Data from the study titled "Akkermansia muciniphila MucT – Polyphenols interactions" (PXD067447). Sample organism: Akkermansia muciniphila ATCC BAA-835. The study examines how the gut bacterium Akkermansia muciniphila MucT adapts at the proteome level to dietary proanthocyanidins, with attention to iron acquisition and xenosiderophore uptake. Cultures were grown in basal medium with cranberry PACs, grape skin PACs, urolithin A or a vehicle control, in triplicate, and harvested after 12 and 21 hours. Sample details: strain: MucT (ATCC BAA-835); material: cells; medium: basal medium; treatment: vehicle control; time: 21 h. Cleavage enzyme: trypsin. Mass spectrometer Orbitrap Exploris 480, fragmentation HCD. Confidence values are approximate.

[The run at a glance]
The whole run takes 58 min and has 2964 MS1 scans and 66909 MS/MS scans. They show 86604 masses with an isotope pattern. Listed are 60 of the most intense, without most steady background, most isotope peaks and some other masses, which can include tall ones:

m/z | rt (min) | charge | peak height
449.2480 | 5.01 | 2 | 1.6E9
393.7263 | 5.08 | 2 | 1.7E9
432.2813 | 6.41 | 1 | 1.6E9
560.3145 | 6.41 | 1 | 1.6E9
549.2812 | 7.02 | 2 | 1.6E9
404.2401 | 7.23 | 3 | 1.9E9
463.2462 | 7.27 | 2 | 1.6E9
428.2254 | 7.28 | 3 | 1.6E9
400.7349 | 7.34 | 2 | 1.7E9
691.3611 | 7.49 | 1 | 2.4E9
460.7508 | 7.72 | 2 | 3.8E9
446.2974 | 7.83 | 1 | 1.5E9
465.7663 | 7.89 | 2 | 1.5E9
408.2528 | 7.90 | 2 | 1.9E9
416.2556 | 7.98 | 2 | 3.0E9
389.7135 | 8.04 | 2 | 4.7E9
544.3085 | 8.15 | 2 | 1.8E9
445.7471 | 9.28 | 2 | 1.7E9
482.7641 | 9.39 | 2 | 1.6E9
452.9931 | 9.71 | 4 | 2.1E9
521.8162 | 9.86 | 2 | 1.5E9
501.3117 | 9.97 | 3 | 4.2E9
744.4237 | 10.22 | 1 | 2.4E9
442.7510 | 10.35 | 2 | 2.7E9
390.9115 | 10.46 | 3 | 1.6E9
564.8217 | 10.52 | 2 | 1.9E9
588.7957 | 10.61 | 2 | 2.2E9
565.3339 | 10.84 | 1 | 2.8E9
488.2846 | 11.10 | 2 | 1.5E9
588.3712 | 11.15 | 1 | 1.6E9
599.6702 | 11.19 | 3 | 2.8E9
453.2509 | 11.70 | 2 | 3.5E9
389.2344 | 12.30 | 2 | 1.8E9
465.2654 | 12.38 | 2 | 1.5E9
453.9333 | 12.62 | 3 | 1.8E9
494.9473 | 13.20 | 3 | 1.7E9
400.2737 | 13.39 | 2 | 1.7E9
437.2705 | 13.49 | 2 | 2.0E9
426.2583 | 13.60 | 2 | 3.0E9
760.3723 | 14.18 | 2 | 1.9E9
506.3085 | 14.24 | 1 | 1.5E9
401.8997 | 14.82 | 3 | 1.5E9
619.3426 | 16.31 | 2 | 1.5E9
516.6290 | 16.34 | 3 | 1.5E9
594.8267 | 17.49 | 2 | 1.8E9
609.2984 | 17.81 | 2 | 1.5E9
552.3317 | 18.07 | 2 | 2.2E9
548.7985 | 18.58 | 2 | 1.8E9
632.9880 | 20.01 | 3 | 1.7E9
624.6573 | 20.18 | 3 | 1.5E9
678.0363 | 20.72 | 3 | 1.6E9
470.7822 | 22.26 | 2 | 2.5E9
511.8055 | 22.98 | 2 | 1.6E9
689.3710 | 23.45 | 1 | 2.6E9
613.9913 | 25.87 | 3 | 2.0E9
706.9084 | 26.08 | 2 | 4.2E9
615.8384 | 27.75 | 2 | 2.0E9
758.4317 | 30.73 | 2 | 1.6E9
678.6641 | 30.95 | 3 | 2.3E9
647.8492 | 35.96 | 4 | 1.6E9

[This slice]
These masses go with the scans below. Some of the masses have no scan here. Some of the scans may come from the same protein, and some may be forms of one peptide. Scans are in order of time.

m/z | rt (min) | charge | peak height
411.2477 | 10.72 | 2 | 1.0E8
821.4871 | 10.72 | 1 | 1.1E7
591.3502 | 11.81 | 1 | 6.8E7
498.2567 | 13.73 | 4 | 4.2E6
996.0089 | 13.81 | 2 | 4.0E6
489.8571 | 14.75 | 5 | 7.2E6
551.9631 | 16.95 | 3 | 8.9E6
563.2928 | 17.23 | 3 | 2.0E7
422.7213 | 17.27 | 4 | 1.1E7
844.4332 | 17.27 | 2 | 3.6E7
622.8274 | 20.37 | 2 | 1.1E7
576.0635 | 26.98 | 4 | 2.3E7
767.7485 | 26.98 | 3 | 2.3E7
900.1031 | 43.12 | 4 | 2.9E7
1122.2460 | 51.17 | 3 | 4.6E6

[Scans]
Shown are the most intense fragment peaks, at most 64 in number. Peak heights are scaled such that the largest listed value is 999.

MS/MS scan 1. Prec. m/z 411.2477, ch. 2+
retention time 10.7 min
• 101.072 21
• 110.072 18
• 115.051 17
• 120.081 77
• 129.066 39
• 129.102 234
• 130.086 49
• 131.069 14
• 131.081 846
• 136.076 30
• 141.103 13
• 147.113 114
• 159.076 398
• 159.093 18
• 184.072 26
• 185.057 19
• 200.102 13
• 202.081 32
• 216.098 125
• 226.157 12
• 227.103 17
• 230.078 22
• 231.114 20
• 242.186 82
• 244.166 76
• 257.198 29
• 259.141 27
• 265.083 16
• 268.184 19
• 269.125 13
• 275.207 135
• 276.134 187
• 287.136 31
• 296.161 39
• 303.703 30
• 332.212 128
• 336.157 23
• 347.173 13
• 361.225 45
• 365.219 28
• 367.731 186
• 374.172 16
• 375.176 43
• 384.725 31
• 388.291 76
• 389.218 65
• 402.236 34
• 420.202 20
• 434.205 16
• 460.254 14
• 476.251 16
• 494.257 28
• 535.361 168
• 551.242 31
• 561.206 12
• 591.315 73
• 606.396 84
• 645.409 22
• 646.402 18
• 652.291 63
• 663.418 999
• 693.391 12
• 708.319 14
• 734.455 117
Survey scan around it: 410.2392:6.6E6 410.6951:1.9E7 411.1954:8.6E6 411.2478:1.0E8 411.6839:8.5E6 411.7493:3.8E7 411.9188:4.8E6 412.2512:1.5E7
Rank 1: SAGAFLKK
Conf.: confident
Annotated peaks: 101.07: internal-AG-CO; 120.08: immonium F; 129.07: internal-AG; 129.10: y1-H2O; 130.09: y1-NH3; 131.08: a2; 147.11: y1; 159.08: b2; 200.10: internal-AGA; 216.10: b3; 242.19: internal-LK; 257.20: y2-H2O; 259.14: a4; 268.18: y4++; 269.13: b4-H2O; 275.21: y2; 276.13: internal-GAF; 287.14: b4; 303.70: y5++; 332.21: y6++; 347.17: internal-AGAF; 367.73: y7++; 388.29: y3; 389.22: internal-GAFL; 434.21: b5; 535.36: y4; 606.40: y5; 663.42: y6; 734.46: y7

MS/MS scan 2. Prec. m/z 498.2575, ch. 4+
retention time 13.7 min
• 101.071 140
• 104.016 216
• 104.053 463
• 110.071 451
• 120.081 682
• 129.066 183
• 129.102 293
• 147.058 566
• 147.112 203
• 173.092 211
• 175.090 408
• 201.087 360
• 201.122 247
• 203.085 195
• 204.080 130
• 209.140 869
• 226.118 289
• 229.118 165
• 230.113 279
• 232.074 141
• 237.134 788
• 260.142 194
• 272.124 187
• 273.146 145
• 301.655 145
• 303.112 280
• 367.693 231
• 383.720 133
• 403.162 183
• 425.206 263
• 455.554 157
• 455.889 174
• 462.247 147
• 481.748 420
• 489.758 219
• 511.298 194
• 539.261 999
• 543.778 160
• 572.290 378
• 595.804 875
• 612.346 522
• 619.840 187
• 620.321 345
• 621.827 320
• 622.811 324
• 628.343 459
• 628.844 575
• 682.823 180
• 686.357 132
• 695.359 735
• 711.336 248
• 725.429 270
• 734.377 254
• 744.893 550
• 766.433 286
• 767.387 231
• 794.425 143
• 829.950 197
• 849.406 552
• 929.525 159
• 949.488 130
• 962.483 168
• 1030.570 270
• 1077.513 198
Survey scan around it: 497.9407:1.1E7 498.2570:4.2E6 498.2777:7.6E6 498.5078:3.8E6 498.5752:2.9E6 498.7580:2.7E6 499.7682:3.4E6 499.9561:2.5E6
Rank 1: MAEAVVFVGHGKTDGSKEK
Conf.: confident
Annotated peaks: 104.05: immonium M; 110.07: immonium H; 120.08: immonium F; 129.10: y1-H2O; 147.11: y1; 175.09: a2; 203.09: b2; 272.12: internal-AEA; 403.16: b4; 543.78: y10++; 572.29: y11++; 620.32: y18+++; 621.83: y12++; 686.36: y13-H2O++; 695.36: y13++; 744.89: y14++; 794.43: y15++; 829.95: y16++; 849.41: b17-NH3++; 949.49: y9
Another precursor seems to contribute: HVPQTGFITHQVK, 3+, precursor 497.94. Ions: 237.13: b2; 462.25: b4; 511.30: y4; 612.35: y5; 725.43: y6; 767.39: b7; 929.53: y8; 1030.57: y9

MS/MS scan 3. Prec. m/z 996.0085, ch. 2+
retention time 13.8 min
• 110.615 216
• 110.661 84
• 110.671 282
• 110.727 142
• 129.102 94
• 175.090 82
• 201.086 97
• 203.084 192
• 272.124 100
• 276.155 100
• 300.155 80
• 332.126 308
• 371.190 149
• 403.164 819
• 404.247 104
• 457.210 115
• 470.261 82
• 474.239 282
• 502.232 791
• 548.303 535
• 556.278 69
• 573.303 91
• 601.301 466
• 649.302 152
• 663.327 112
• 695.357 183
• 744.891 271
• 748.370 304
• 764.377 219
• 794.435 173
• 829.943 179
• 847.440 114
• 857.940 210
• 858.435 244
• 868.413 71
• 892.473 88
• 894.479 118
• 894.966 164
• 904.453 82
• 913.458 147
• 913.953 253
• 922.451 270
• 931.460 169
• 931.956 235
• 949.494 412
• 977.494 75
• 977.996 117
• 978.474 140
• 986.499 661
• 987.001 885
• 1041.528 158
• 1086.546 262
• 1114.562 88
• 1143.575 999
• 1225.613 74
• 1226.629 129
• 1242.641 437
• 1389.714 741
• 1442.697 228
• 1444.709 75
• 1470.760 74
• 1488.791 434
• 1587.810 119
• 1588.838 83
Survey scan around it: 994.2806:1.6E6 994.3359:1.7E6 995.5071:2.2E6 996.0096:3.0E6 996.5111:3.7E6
Rank 1: MAEAVVFVGHGKTDGSKEK with an M+1 precursor
Conf.: confident
Annotated peaks: 129.10: y1-H2O; 175.09: a2; 201.09: internal-AE; 203.08: b2; 272.12: internal-AEA; 276.16: y2; 300.16: internal-EAV; 332.13: b3; 371.19: internal-AEAV; 403.16: b4; 404.25: y3; 474.24: a5; 502.23: b5; 548.30: y5; 573.30: a6; 601.30: b6; 663.33: y6; 695.36: y13++; 744.89: y14++; 748.37: b7; 764.38: y7; 794.44: y15++; 829.94: y16++; 847.44: b8; 857.94: b17++; 858.44: b17++ iso1; 892.47: y8; 894.48: y17++; 904.45: b9; 913.46: b18-H2O++; 913.95: b18-NH3++; 922.45: b18++; 949.49: y9; 986.50: prec-H2O++; 987.00: prec-NH3++; 1041.53: b10; 1086.55: y10; 1143.58: y11; 1225.61: y12-NH3; 1226.63: b12; 1242.64: y12; 1389.71: y13; 1442.70: b14; 1470.76: y14-H2O; 1488.79: y14

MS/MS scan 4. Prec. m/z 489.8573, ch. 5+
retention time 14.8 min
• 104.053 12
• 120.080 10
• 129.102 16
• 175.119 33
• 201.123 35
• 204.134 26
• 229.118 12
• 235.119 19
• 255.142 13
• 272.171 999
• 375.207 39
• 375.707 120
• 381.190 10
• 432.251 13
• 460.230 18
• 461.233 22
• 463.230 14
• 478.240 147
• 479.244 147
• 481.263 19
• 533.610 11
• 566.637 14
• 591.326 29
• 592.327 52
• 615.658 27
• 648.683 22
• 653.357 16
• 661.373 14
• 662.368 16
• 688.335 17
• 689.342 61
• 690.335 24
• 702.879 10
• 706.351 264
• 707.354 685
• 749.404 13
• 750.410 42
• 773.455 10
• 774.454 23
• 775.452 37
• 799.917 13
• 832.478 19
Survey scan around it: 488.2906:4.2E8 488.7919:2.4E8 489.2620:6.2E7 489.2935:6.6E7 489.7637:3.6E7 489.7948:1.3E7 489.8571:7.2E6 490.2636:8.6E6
Rank 1: MAEAVVFVGHGKTDGSKEKGIER
Conf.: probable
Annotated peaks: 104.05: immonium M; 120.08: immonium F; 175.12: y1; 533.61: y15+++; 566.64: y16+++; 615.66: y17+++; 648.68: y18+++; 702.88: y13++; 799.92: y15++

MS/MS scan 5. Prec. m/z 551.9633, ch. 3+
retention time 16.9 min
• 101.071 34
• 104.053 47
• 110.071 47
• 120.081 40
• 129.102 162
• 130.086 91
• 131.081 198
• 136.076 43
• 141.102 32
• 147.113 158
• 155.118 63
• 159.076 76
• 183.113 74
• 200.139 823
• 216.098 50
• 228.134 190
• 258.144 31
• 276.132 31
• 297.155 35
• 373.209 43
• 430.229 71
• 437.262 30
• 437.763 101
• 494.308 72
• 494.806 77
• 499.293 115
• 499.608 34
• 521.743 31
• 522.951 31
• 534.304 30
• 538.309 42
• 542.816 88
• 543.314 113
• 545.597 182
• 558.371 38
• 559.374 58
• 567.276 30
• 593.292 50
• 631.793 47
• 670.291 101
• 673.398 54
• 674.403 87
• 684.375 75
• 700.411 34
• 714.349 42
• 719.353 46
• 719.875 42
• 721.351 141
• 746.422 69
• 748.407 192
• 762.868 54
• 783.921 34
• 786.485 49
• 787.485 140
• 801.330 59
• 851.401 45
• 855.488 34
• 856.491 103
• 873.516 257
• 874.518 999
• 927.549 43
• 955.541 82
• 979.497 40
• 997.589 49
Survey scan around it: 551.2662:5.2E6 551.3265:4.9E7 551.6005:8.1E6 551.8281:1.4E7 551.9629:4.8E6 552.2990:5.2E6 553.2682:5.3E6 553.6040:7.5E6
Against scan 1, this peptide measures about 832.39 Da heavier. The peaks in common include that scan's b2, b3 and y1. Moved by the same mass, divided by the ion's charge: that scan's y4++ to 684.38 (y10++ here), y6++ to 748.41 (y12++ here), y7++ to 783.92 (y13++ here).
Rank 1: SAGAFLKKHFYEQK
Conf.: confident
Annotated peaks: 101.07: immonium Q; 110.07: immonium H; 120.08: immonium F; 129.10: y1-H2O; 130.09: y1-NH3; 131.08: a2; 136.08: immonium Y; 147.11: y1; 159.08: b2; 216.10: b3; 258.14: y2-NH3; 522.95: y13+++; 567.28: y4; 684.38: y10++; 714.35: y5; 748.41: y12++; 783.92: y13++; 851.40: y6; 979.50: y7
Another precursor seems to contribute: QSSNRNMLGAYGPEK, 3+, precursor 551.27. Ions: 373.21: y3; 430.23: y4; 593.29: y5; 721.35: y7

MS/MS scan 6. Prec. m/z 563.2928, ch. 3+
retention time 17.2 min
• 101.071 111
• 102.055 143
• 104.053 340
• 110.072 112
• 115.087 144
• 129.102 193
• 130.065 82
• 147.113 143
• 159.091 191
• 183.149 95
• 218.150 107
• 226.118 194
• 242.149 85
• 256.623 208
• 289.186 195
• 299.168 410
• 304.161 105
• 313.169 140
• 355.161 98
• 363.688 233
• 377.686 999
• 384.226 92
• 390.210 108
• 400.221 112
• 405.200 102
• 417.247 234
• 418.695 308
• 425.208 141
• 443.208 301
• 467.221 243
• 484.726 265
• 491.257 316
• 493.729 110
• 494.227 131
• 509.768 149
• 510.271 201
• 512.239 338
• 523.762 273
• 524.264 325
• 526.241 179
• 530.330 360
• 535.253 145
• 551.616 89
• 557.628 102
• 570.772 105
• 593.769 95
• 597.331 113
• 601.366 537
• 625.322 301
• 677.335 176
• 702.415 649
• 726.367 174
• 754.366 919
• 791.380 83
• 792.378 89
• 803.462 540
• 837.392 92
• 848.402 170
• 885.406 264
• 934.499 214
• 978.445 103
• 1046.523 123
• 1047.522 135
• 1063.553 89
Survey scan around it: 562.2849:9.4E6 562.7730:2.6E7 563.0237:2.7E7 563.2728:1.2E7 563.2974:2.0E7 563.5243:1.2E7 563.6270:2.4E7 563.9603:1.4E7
Rank 1: MRHSLEMTTAIQAAK
Conf.: confident
Annotated peaks: 101.07: immonium Q; 102.06: immonium E; 104.05: immonium M; 110.07: immonium H; 129.10: y1-H2O; 147.11: y1; 218.15: y2; 242.15: internal-IQ; 256.62: b4++; 289.19: y3; 304.16: b5-H2O++; 313.17: b5++; 377.69: b6++; 384.23: internal-AIQA; 400.22: y4-NH3; 417.25: y4; 425.21: b3; 443.21: b7++; 467.22: internal-HSLE; 484.73: b8-H2O++; 493.73: b8++; 494.23: b4-H2O; 512.24: b4; 523.76: y10-NH3++; 524.26: y10-NH3++ iso1; 530.33: y5; 535.25: b9-H2O++; 570.77: b10-H2O++; 597.33: a5; 601.37: y6; 625.32: b5; 702.42: y7; 726.37: a6; 754.37: b6; 803.46: y8; 885.41: b7; 934.50: y9; 1046.52: y10-NH3; 1047.52: y10-NH3 iso1; 1063.55: y10

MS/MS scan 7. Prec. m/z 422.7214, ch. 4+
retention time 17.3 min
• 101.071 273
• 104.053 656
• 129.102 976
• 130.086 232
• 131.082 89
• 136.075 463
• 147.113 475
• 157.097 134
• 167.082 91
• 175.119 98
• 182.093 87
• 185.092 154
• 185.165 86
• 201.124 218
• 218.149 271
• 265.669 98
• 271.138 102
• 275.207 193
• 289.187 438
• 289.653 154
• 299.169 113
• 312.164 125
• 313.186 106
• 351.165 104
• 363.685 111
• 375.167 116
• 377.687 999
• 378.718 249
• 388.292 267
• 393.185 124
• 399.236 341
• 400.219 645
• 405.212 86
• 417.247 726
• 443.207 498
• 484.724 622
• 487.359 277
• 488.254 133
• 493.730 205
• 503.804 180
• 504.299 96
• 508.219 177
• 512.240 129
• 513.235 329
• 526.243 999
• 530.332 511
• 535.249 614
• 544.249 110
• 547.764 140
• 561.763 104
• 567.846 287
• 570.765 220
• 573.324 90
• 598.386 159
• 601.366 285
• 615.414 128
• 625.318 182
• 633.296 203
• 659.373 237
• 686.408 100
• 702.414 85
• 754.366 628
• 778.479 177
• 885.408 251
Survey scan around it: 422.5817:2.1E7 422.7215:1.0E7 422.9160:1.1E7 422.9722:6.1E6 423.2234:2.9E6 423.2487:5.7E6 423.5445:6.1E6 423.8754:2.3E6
Same neutral mass as scan 6, at another charge and at about the same time. Recurring here: that scan's b8++, y1, y2, y3, y4, y5, y6 and y7.
Rank 1: MRHSLEMTTAIQAAK
Conf.: confident
Annotated peaks: 101.07: immonium Q; 104.05: immonium M; 129.10: y1-H2O; 130.09: y1-NH3; 147.11: y1; 201.12: y2-NH3; 218.15: y2; 265.67: y5++; 271.14: internal-QAA; 289.19: y3; 313.19: internal-AIQ; 377.69: b6++; 399.24: y4-H2O; 400.22: y4-NH3; 417.25: y4; 443.21: b7++; 484.72: b8-H2O++; 493.73: b8++; 512.24: b4; 530.33: y5; 535.25: b9-H2O++; 544.25: b9++; 570.77: b10-H2O++; 601.37: y6; 625.32: b5; 702.41: y7; 754.37: b6; 885.41: b7
Another precursor seems to contribute: MKDIYQVIKK, 3+, precursor 422.58. Ions: 275.21: y2; 375.17: b3; 388.29: y3; 487.36: y4; 488.25: b4; 615.41: y5; 778.48: y6

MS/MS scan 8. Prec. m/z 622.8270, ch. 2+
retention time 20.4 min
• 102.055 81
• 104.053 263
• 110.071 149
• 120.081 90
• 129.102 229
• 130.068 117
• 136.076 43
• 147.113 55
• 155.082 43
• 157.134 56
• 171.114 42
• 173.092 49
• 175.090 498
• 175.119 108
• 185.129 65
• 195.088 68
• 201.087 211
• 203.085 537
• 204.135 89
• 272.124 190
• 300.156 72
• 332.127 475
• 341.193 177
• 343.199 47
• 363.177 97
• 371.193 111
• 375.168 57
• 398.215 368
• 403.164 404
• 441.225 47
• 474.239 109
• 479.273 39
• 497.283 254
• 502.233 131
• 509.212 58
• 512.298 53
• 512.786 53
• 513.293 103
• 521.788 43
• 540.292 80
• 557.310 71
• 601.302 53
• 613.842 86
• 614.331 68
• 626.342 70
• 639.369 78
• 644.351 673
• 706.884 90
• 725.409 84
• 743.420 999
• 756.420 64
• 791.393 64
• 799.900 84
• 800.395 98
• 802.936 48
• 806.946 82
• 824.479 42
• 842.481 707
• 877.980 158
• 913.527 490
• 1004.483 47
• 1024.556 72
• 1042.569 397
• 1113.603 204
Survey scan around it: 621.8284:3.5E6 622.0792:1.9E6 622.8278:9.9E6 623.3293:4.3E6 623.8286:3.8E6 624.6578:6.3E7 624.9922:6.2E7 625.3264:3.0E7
Against scan 2, the neutral mass is about 745.36 Da lighter. The peaks in common include that scan's b2, b4 and y1.
Rank 1: MAEAVVFVGHGK
Conf.: confident
Annotated peaks: 102.06: immonium E; 104.05: immonium M; 110.07: immonium H; 120.08: immonium F; 129.10: y1-H2O; 147.11: y1; 171.11: internal-AV; 173.09: internal-AE-CO; 175.09: a2; 195.09: internal-GH; 201.09: internal-AE; 203.09: b2; 204.14: y2; 272.12: internal-AEA; 300.16: internal-EAV; 332.13: b3; 341.19: y3; 371.19: internal-AEAV; 375.17: a4; 398.22: y4; 403.16: b4; 441.23: internal-FVGH; 474.24: a5; 497.28: y5; 502.23: b5; 512.79: y10-H2O++; 521.79: y10++; 557.31: y11++; 601.30: b6; 644.35: y6; 743.42: y7; 842.48: y8; 913.53: y9; 1024.56: y10-H2O; 1042.57: y10; 1113.60: y11

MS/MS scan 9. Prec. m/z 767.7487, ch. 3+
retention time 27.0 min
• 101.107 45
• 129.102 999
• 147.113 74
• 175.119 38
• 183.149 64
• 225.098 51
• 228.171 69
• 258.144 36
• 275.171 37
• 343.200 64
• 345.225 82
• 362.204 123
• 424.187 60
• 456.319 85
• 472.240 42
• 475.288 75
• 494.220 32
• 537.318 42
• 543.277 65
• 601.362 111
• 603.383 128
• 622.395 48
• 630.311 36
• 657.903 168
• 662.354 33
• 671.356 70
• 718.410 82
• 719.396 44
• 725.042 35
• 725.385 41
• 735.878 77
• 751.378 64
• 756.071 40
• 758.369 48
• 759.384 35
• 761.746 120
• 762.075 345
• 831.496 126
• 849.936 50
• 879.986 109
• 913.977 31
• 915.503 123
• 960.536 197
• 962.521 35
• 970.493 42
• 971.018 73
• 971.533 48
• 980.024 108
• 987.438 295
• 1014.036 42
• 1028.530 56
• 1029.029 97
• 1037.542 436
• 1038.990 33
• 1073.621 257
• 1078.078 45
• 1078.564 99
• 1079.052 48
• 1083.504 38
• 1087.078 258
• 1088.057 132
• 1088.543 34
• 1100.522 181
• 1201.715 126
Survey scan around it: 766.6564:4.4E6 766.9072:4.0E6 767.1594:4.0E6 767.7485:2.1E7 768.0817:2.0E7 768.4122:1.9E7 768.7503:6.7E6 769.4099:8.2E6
Rank 1: KVDEASQNDIKLELDKLSQK
Conf.: confident
Annotated peaks: 101.11: a1; 129.10: y1-H2O; 147.11: y1; 228.17: b2; 258.14: y2-NH3; 275.17: y2; 343.20: b3; 362.20: y3; 472.24: b4; 475.29: y4; 494.22: b9++; 537.32: y9++; 543.28: b5; 601.36: y10++; 603.38: y5; 630.31: b6; 657.90: y11++; 662.35: b12-H2O++; 671.36: b12++; 718.41: y6; 735.88: b13++; 758.37: b7; 761.75: prec-H2O+++; 762.08: prec-NH3+++; 831.50: y7; 849.94: b15++; 879.99: y15++; 913.98: b16++; 915.50: y16++; 960.54: y8; 971.02: y17-H2O++; 980.02: y17++; 987.44: b9; 1014.04: b18++; 1028.53: y18-H2O++; 1029.03: y18-NH3++; 1037.54: y18++; 1073.62: y9; 1078.56: y19-NH3++; 1083.50: b10-NH3; 1087.08: y19++; 1100.52: b10; 1201.72: y10

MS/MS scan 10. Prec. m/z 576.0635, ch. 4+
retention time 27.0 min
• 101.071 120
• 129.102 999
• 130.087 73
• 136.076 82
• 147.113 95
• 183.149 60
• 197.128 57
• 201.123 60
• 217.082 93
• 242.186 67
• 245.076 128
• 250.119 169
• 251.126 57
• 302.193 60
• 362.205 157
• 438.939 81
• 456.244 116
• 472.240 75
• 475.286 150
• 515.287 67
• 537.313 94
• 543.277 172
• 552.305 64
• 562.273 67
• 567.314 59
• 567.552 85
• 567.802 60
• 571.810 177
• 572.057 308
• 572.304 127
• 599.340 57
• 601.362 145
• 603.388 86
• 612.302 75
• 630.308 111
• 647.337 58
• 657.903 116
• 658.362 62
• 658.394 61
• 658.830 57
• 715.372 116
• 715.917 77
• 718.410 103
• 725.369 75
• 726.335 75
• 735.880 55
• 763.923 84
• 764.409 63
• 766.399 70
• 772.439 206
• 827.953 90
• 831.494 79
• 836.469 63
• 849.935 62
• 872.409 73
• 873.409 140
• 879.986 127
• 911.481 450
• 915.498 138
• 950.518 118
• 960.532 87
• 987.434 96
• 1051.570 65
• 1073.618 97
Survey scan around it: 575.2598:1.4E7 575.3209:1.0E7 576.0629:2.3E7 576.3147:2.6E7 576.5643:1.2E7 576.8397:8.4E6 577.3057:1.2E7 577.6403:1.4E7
Same neutral mass as scan 9, in a different charge state and at about the same time. The peaks in common include scan 9's y7, y8, y9, y9++, y10++, y11++, y15++ and y16++.
Rank 1: KVDEASQNDIKLELDKLSQK
Conf.: confident
Annotated peaks: 101.07: immonium Q; 129.10: y1-H2O; 130.09: y1-NH3; 147.11: y1; 201.12: internal-LS; 217.08: internal-DE-CO; 242.19: internal-IK; 245.08: internal-DE; 302.19: y5++; 362.21: y3; 438.94: y11+++; 472.24: b4; 475.29: y4; 515.29: y13+++; 537.31: y9++; 543.28: b5; 571.81: prec-NH3++++; 572.06: prec-NH3++++ iso1; 572.30: prec-NH3++++ iso2; 601.36: y10++; 603.39: y5; 612.30: b6-H2O; 630.31: b6; 657.90: y11++; 718.41: y6; 735.88: b13++; 763.92: y13-NH3++; 772.44: y13++; 827.95: y14-NH3++; 831.49: y7; 836.47: y14++; 849.94: b15++; 872.41: b8; 879.99: y15++; 915.50: y16++; 960.53: y8; 987.43: b9; 1073.62: y9

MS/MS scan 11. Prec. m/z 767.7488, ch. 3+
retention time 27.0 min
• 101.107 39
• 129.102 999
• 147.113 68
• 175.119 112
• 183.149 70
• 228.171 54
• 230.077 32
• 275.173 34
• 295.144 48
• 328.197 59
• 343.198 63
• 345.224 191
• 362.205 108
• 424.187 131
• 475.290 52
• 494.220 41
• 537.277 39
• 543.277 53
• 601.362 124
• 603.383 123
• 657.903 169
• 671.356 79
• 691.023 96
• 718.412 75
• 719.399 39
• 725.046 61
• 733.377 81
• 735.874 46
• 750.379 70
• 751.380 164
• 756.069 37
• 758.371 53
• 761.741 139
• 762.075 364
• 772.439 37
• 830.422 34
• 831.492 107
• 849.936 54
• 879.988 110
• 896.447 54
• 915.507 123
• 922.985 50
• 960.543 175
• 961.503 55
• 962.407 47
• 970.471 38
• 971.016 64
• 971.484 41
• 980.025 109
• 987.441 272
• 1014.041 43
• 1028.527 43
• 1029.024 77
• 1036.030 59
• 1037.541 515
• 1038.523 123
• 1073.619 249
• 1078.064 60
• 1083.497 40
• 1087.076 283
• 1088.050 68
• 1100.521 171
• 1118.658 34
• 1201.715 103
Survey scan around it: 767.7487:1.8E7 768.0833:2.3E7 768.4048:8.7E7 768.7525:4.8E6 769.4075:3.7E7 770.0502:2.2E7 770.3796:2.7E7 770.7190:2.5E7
The same precursor as scan 9 and at about the same time. Shared peaks include that scan's y10, y10++, y11++, y15++, y16++, y17++, y18++ and y19++.
Rank 1: KVDEASQNDIKLELDKLSQK
Conf.: confident
Annotated peaks: 101.11: a1; 129.10: y1-H2O; 147.11: y1; 228.17: b2; 230.08: internal-ND; 275.17: y2; 343.20: b3; 362.21: y3; 475.29: y4; 494.22: b9++; 543.28: b5; 601.36: y10++; 603.38: y5; 657.90: y11++; 671.36: b12++; 718.41: y6; 725.05: y19+++; 735.87: b13++; 758.37: b7; 761.74: prec-H2O+++; 762.08: prec-NH3+++; 772.44: y13++; 831.49: y7; 849.94: b15++; 879.99: y15++; 915.51: y16++; 960.54: y8; 961.50: b17-H2O++; 971.02: y17-H2O++; 980.03: y17++; 987.44: b9; 1014.04: b18++; 1028.53: y18-H2O++; 1029.02: y18-NH3++; 1037.54: y18++; 1073.62: y9; 1078.06: b19++; 1083.50: b10-NH3; 1087.08: y19++; 1100.52: b10; 1201.72: y10

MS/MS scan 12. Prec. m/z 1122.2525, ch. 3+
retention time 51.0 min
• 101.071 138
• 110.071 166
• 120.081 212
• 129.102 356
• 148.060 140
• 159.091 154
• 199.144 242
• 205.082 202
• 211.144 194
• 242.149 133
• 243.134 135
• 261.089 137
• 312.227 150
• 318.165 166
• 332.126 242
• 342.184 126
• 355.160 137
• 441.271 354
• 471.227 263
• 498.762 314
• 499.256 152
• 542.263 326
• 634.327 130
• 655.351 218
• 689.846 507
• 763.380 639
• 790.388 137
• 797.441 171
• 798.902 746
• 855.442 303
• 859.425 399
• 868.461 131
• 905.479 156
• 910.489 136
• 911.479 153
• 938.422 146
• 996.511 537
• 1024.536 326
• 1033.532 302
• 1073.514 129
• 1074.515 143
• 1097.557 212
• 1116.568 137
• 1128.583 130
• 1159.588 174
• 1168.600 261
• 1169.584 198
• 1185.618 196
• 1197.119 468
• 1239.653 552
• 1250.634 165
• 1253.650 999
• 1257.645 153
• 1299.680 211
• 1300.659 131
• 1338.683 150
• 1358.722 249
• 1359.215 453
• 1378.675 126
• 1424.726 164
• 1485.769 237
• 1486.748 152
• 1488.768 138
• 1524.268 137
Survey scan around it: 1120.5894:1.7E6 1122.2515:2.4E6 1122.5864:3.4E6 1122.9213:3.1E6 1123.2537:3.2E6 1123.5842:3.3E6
Rank 1: VVLEPKEDNPEQFAIVAWNGRIPIMEALGE
Conf.: confident
Annotated peaks: 101.07: immonium Q; 120.08: immonium F; 148.06: y1; 159.09: immonium W; 199.14: b2; 205.08: y2; 211.14: internal-IP; 242.15: internal-ALG; 243.13: internal-LE; 261.09: internal-ME; 312.23: b3; 318.17: y3; 332.13: internal-MEA; 342.18: internal-PIM; 355.16: internal-PEQ; 441.27: b4; 471.23: internal-PIME; 542.26: internal-PIMEA; 655.35: internal-PIMEAL; 689.85: b12++; 763.38: b13++; 790.39: b14-NH3++; 798.90: b14++; 855.44: b15++; 859.43: y8; 910.49: b8; 911.48: y17-H2O++; 1024.54: b9; 1033.53: b18++; 1116.57: prec-NH3+++; 1168.60: y11-NH3; 1185.62: y11; 1197.12: b21++; 1250.63: b11; 1253.65: b22++; 1299.68: y12; 1358.72: b24++; 1359.22: b24++ iso1; 1378.68: b12; 1485.77: y13; 1488.77: b26++; 1524.27: b27++

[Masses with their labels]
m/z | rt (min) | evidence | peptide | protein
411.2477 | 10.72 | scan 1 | SAGAFLKK | Inositol-1-monophosphatase (B2URI2)
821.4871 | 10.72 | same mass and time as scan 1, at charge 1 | SAGAFLKK | Inositol-1-monophosphatase (B2URI2)
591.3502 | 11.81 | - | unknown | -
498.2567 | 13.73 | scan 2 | MAEAVVFVGHGKTDGSKEK | Inositol-1-monophosphatase (B2URI2)
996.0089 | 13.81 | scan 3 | MAEAVVFVGHGKTDGSKEK with an M+1 precursor | Inositol-1-monophosphatase (B2URI2)
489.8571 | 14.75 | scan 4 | MAEAVVFVGHGKTDGSKEKGIER | Inositol-1-monophosphatase (B2URI2)
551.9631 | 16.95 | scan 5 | SAGAFLKKHFYEQK | Inositol-1-monophosphatase (B2URI2)
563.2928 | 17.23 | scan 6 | MRHSLEMTTAIQAAK | Inositol-1-monophosphatase (B2URI2)
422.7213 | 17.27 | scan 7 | MRHSLEMTTAIQAAK | Inositol-1-monophosphatase (B2URI2)
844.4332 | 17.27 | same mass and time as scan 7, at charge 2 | MRHSLEMTTAIQAAK | Inositol-1-monophosphatase (B2URI2)
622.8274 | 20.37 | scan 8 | MAEAVVFVGHGK | Inositol-1-monophosphatase (B2URI2)
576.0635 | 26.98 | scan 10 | KVDEASQNDIKLELDKLSQK | Inositol-1-monophosphatase (B2URI2)
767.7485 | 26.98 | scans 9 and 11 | KVDEASQNDIKLELDKLSQK | Inositol-1-monophosphatase (B2URI2)
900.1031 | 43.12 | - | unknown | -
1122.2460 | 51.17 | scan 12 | VVLEPKEDNPEQFAIVAWNGRIPIMEALGE | Inositol-1-monophosphatase (B2URI2)

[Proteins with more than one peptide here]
- Scans 1, 2, 3, 4, 5, 6, 7, 8, 9, 10, 11 and 12: 8 peptides of Inositol-1-monophosphatase (Amuc_1242, B2URI2). These scans cover residues 1-49, 147-169 and 225-254 of its 254 residues.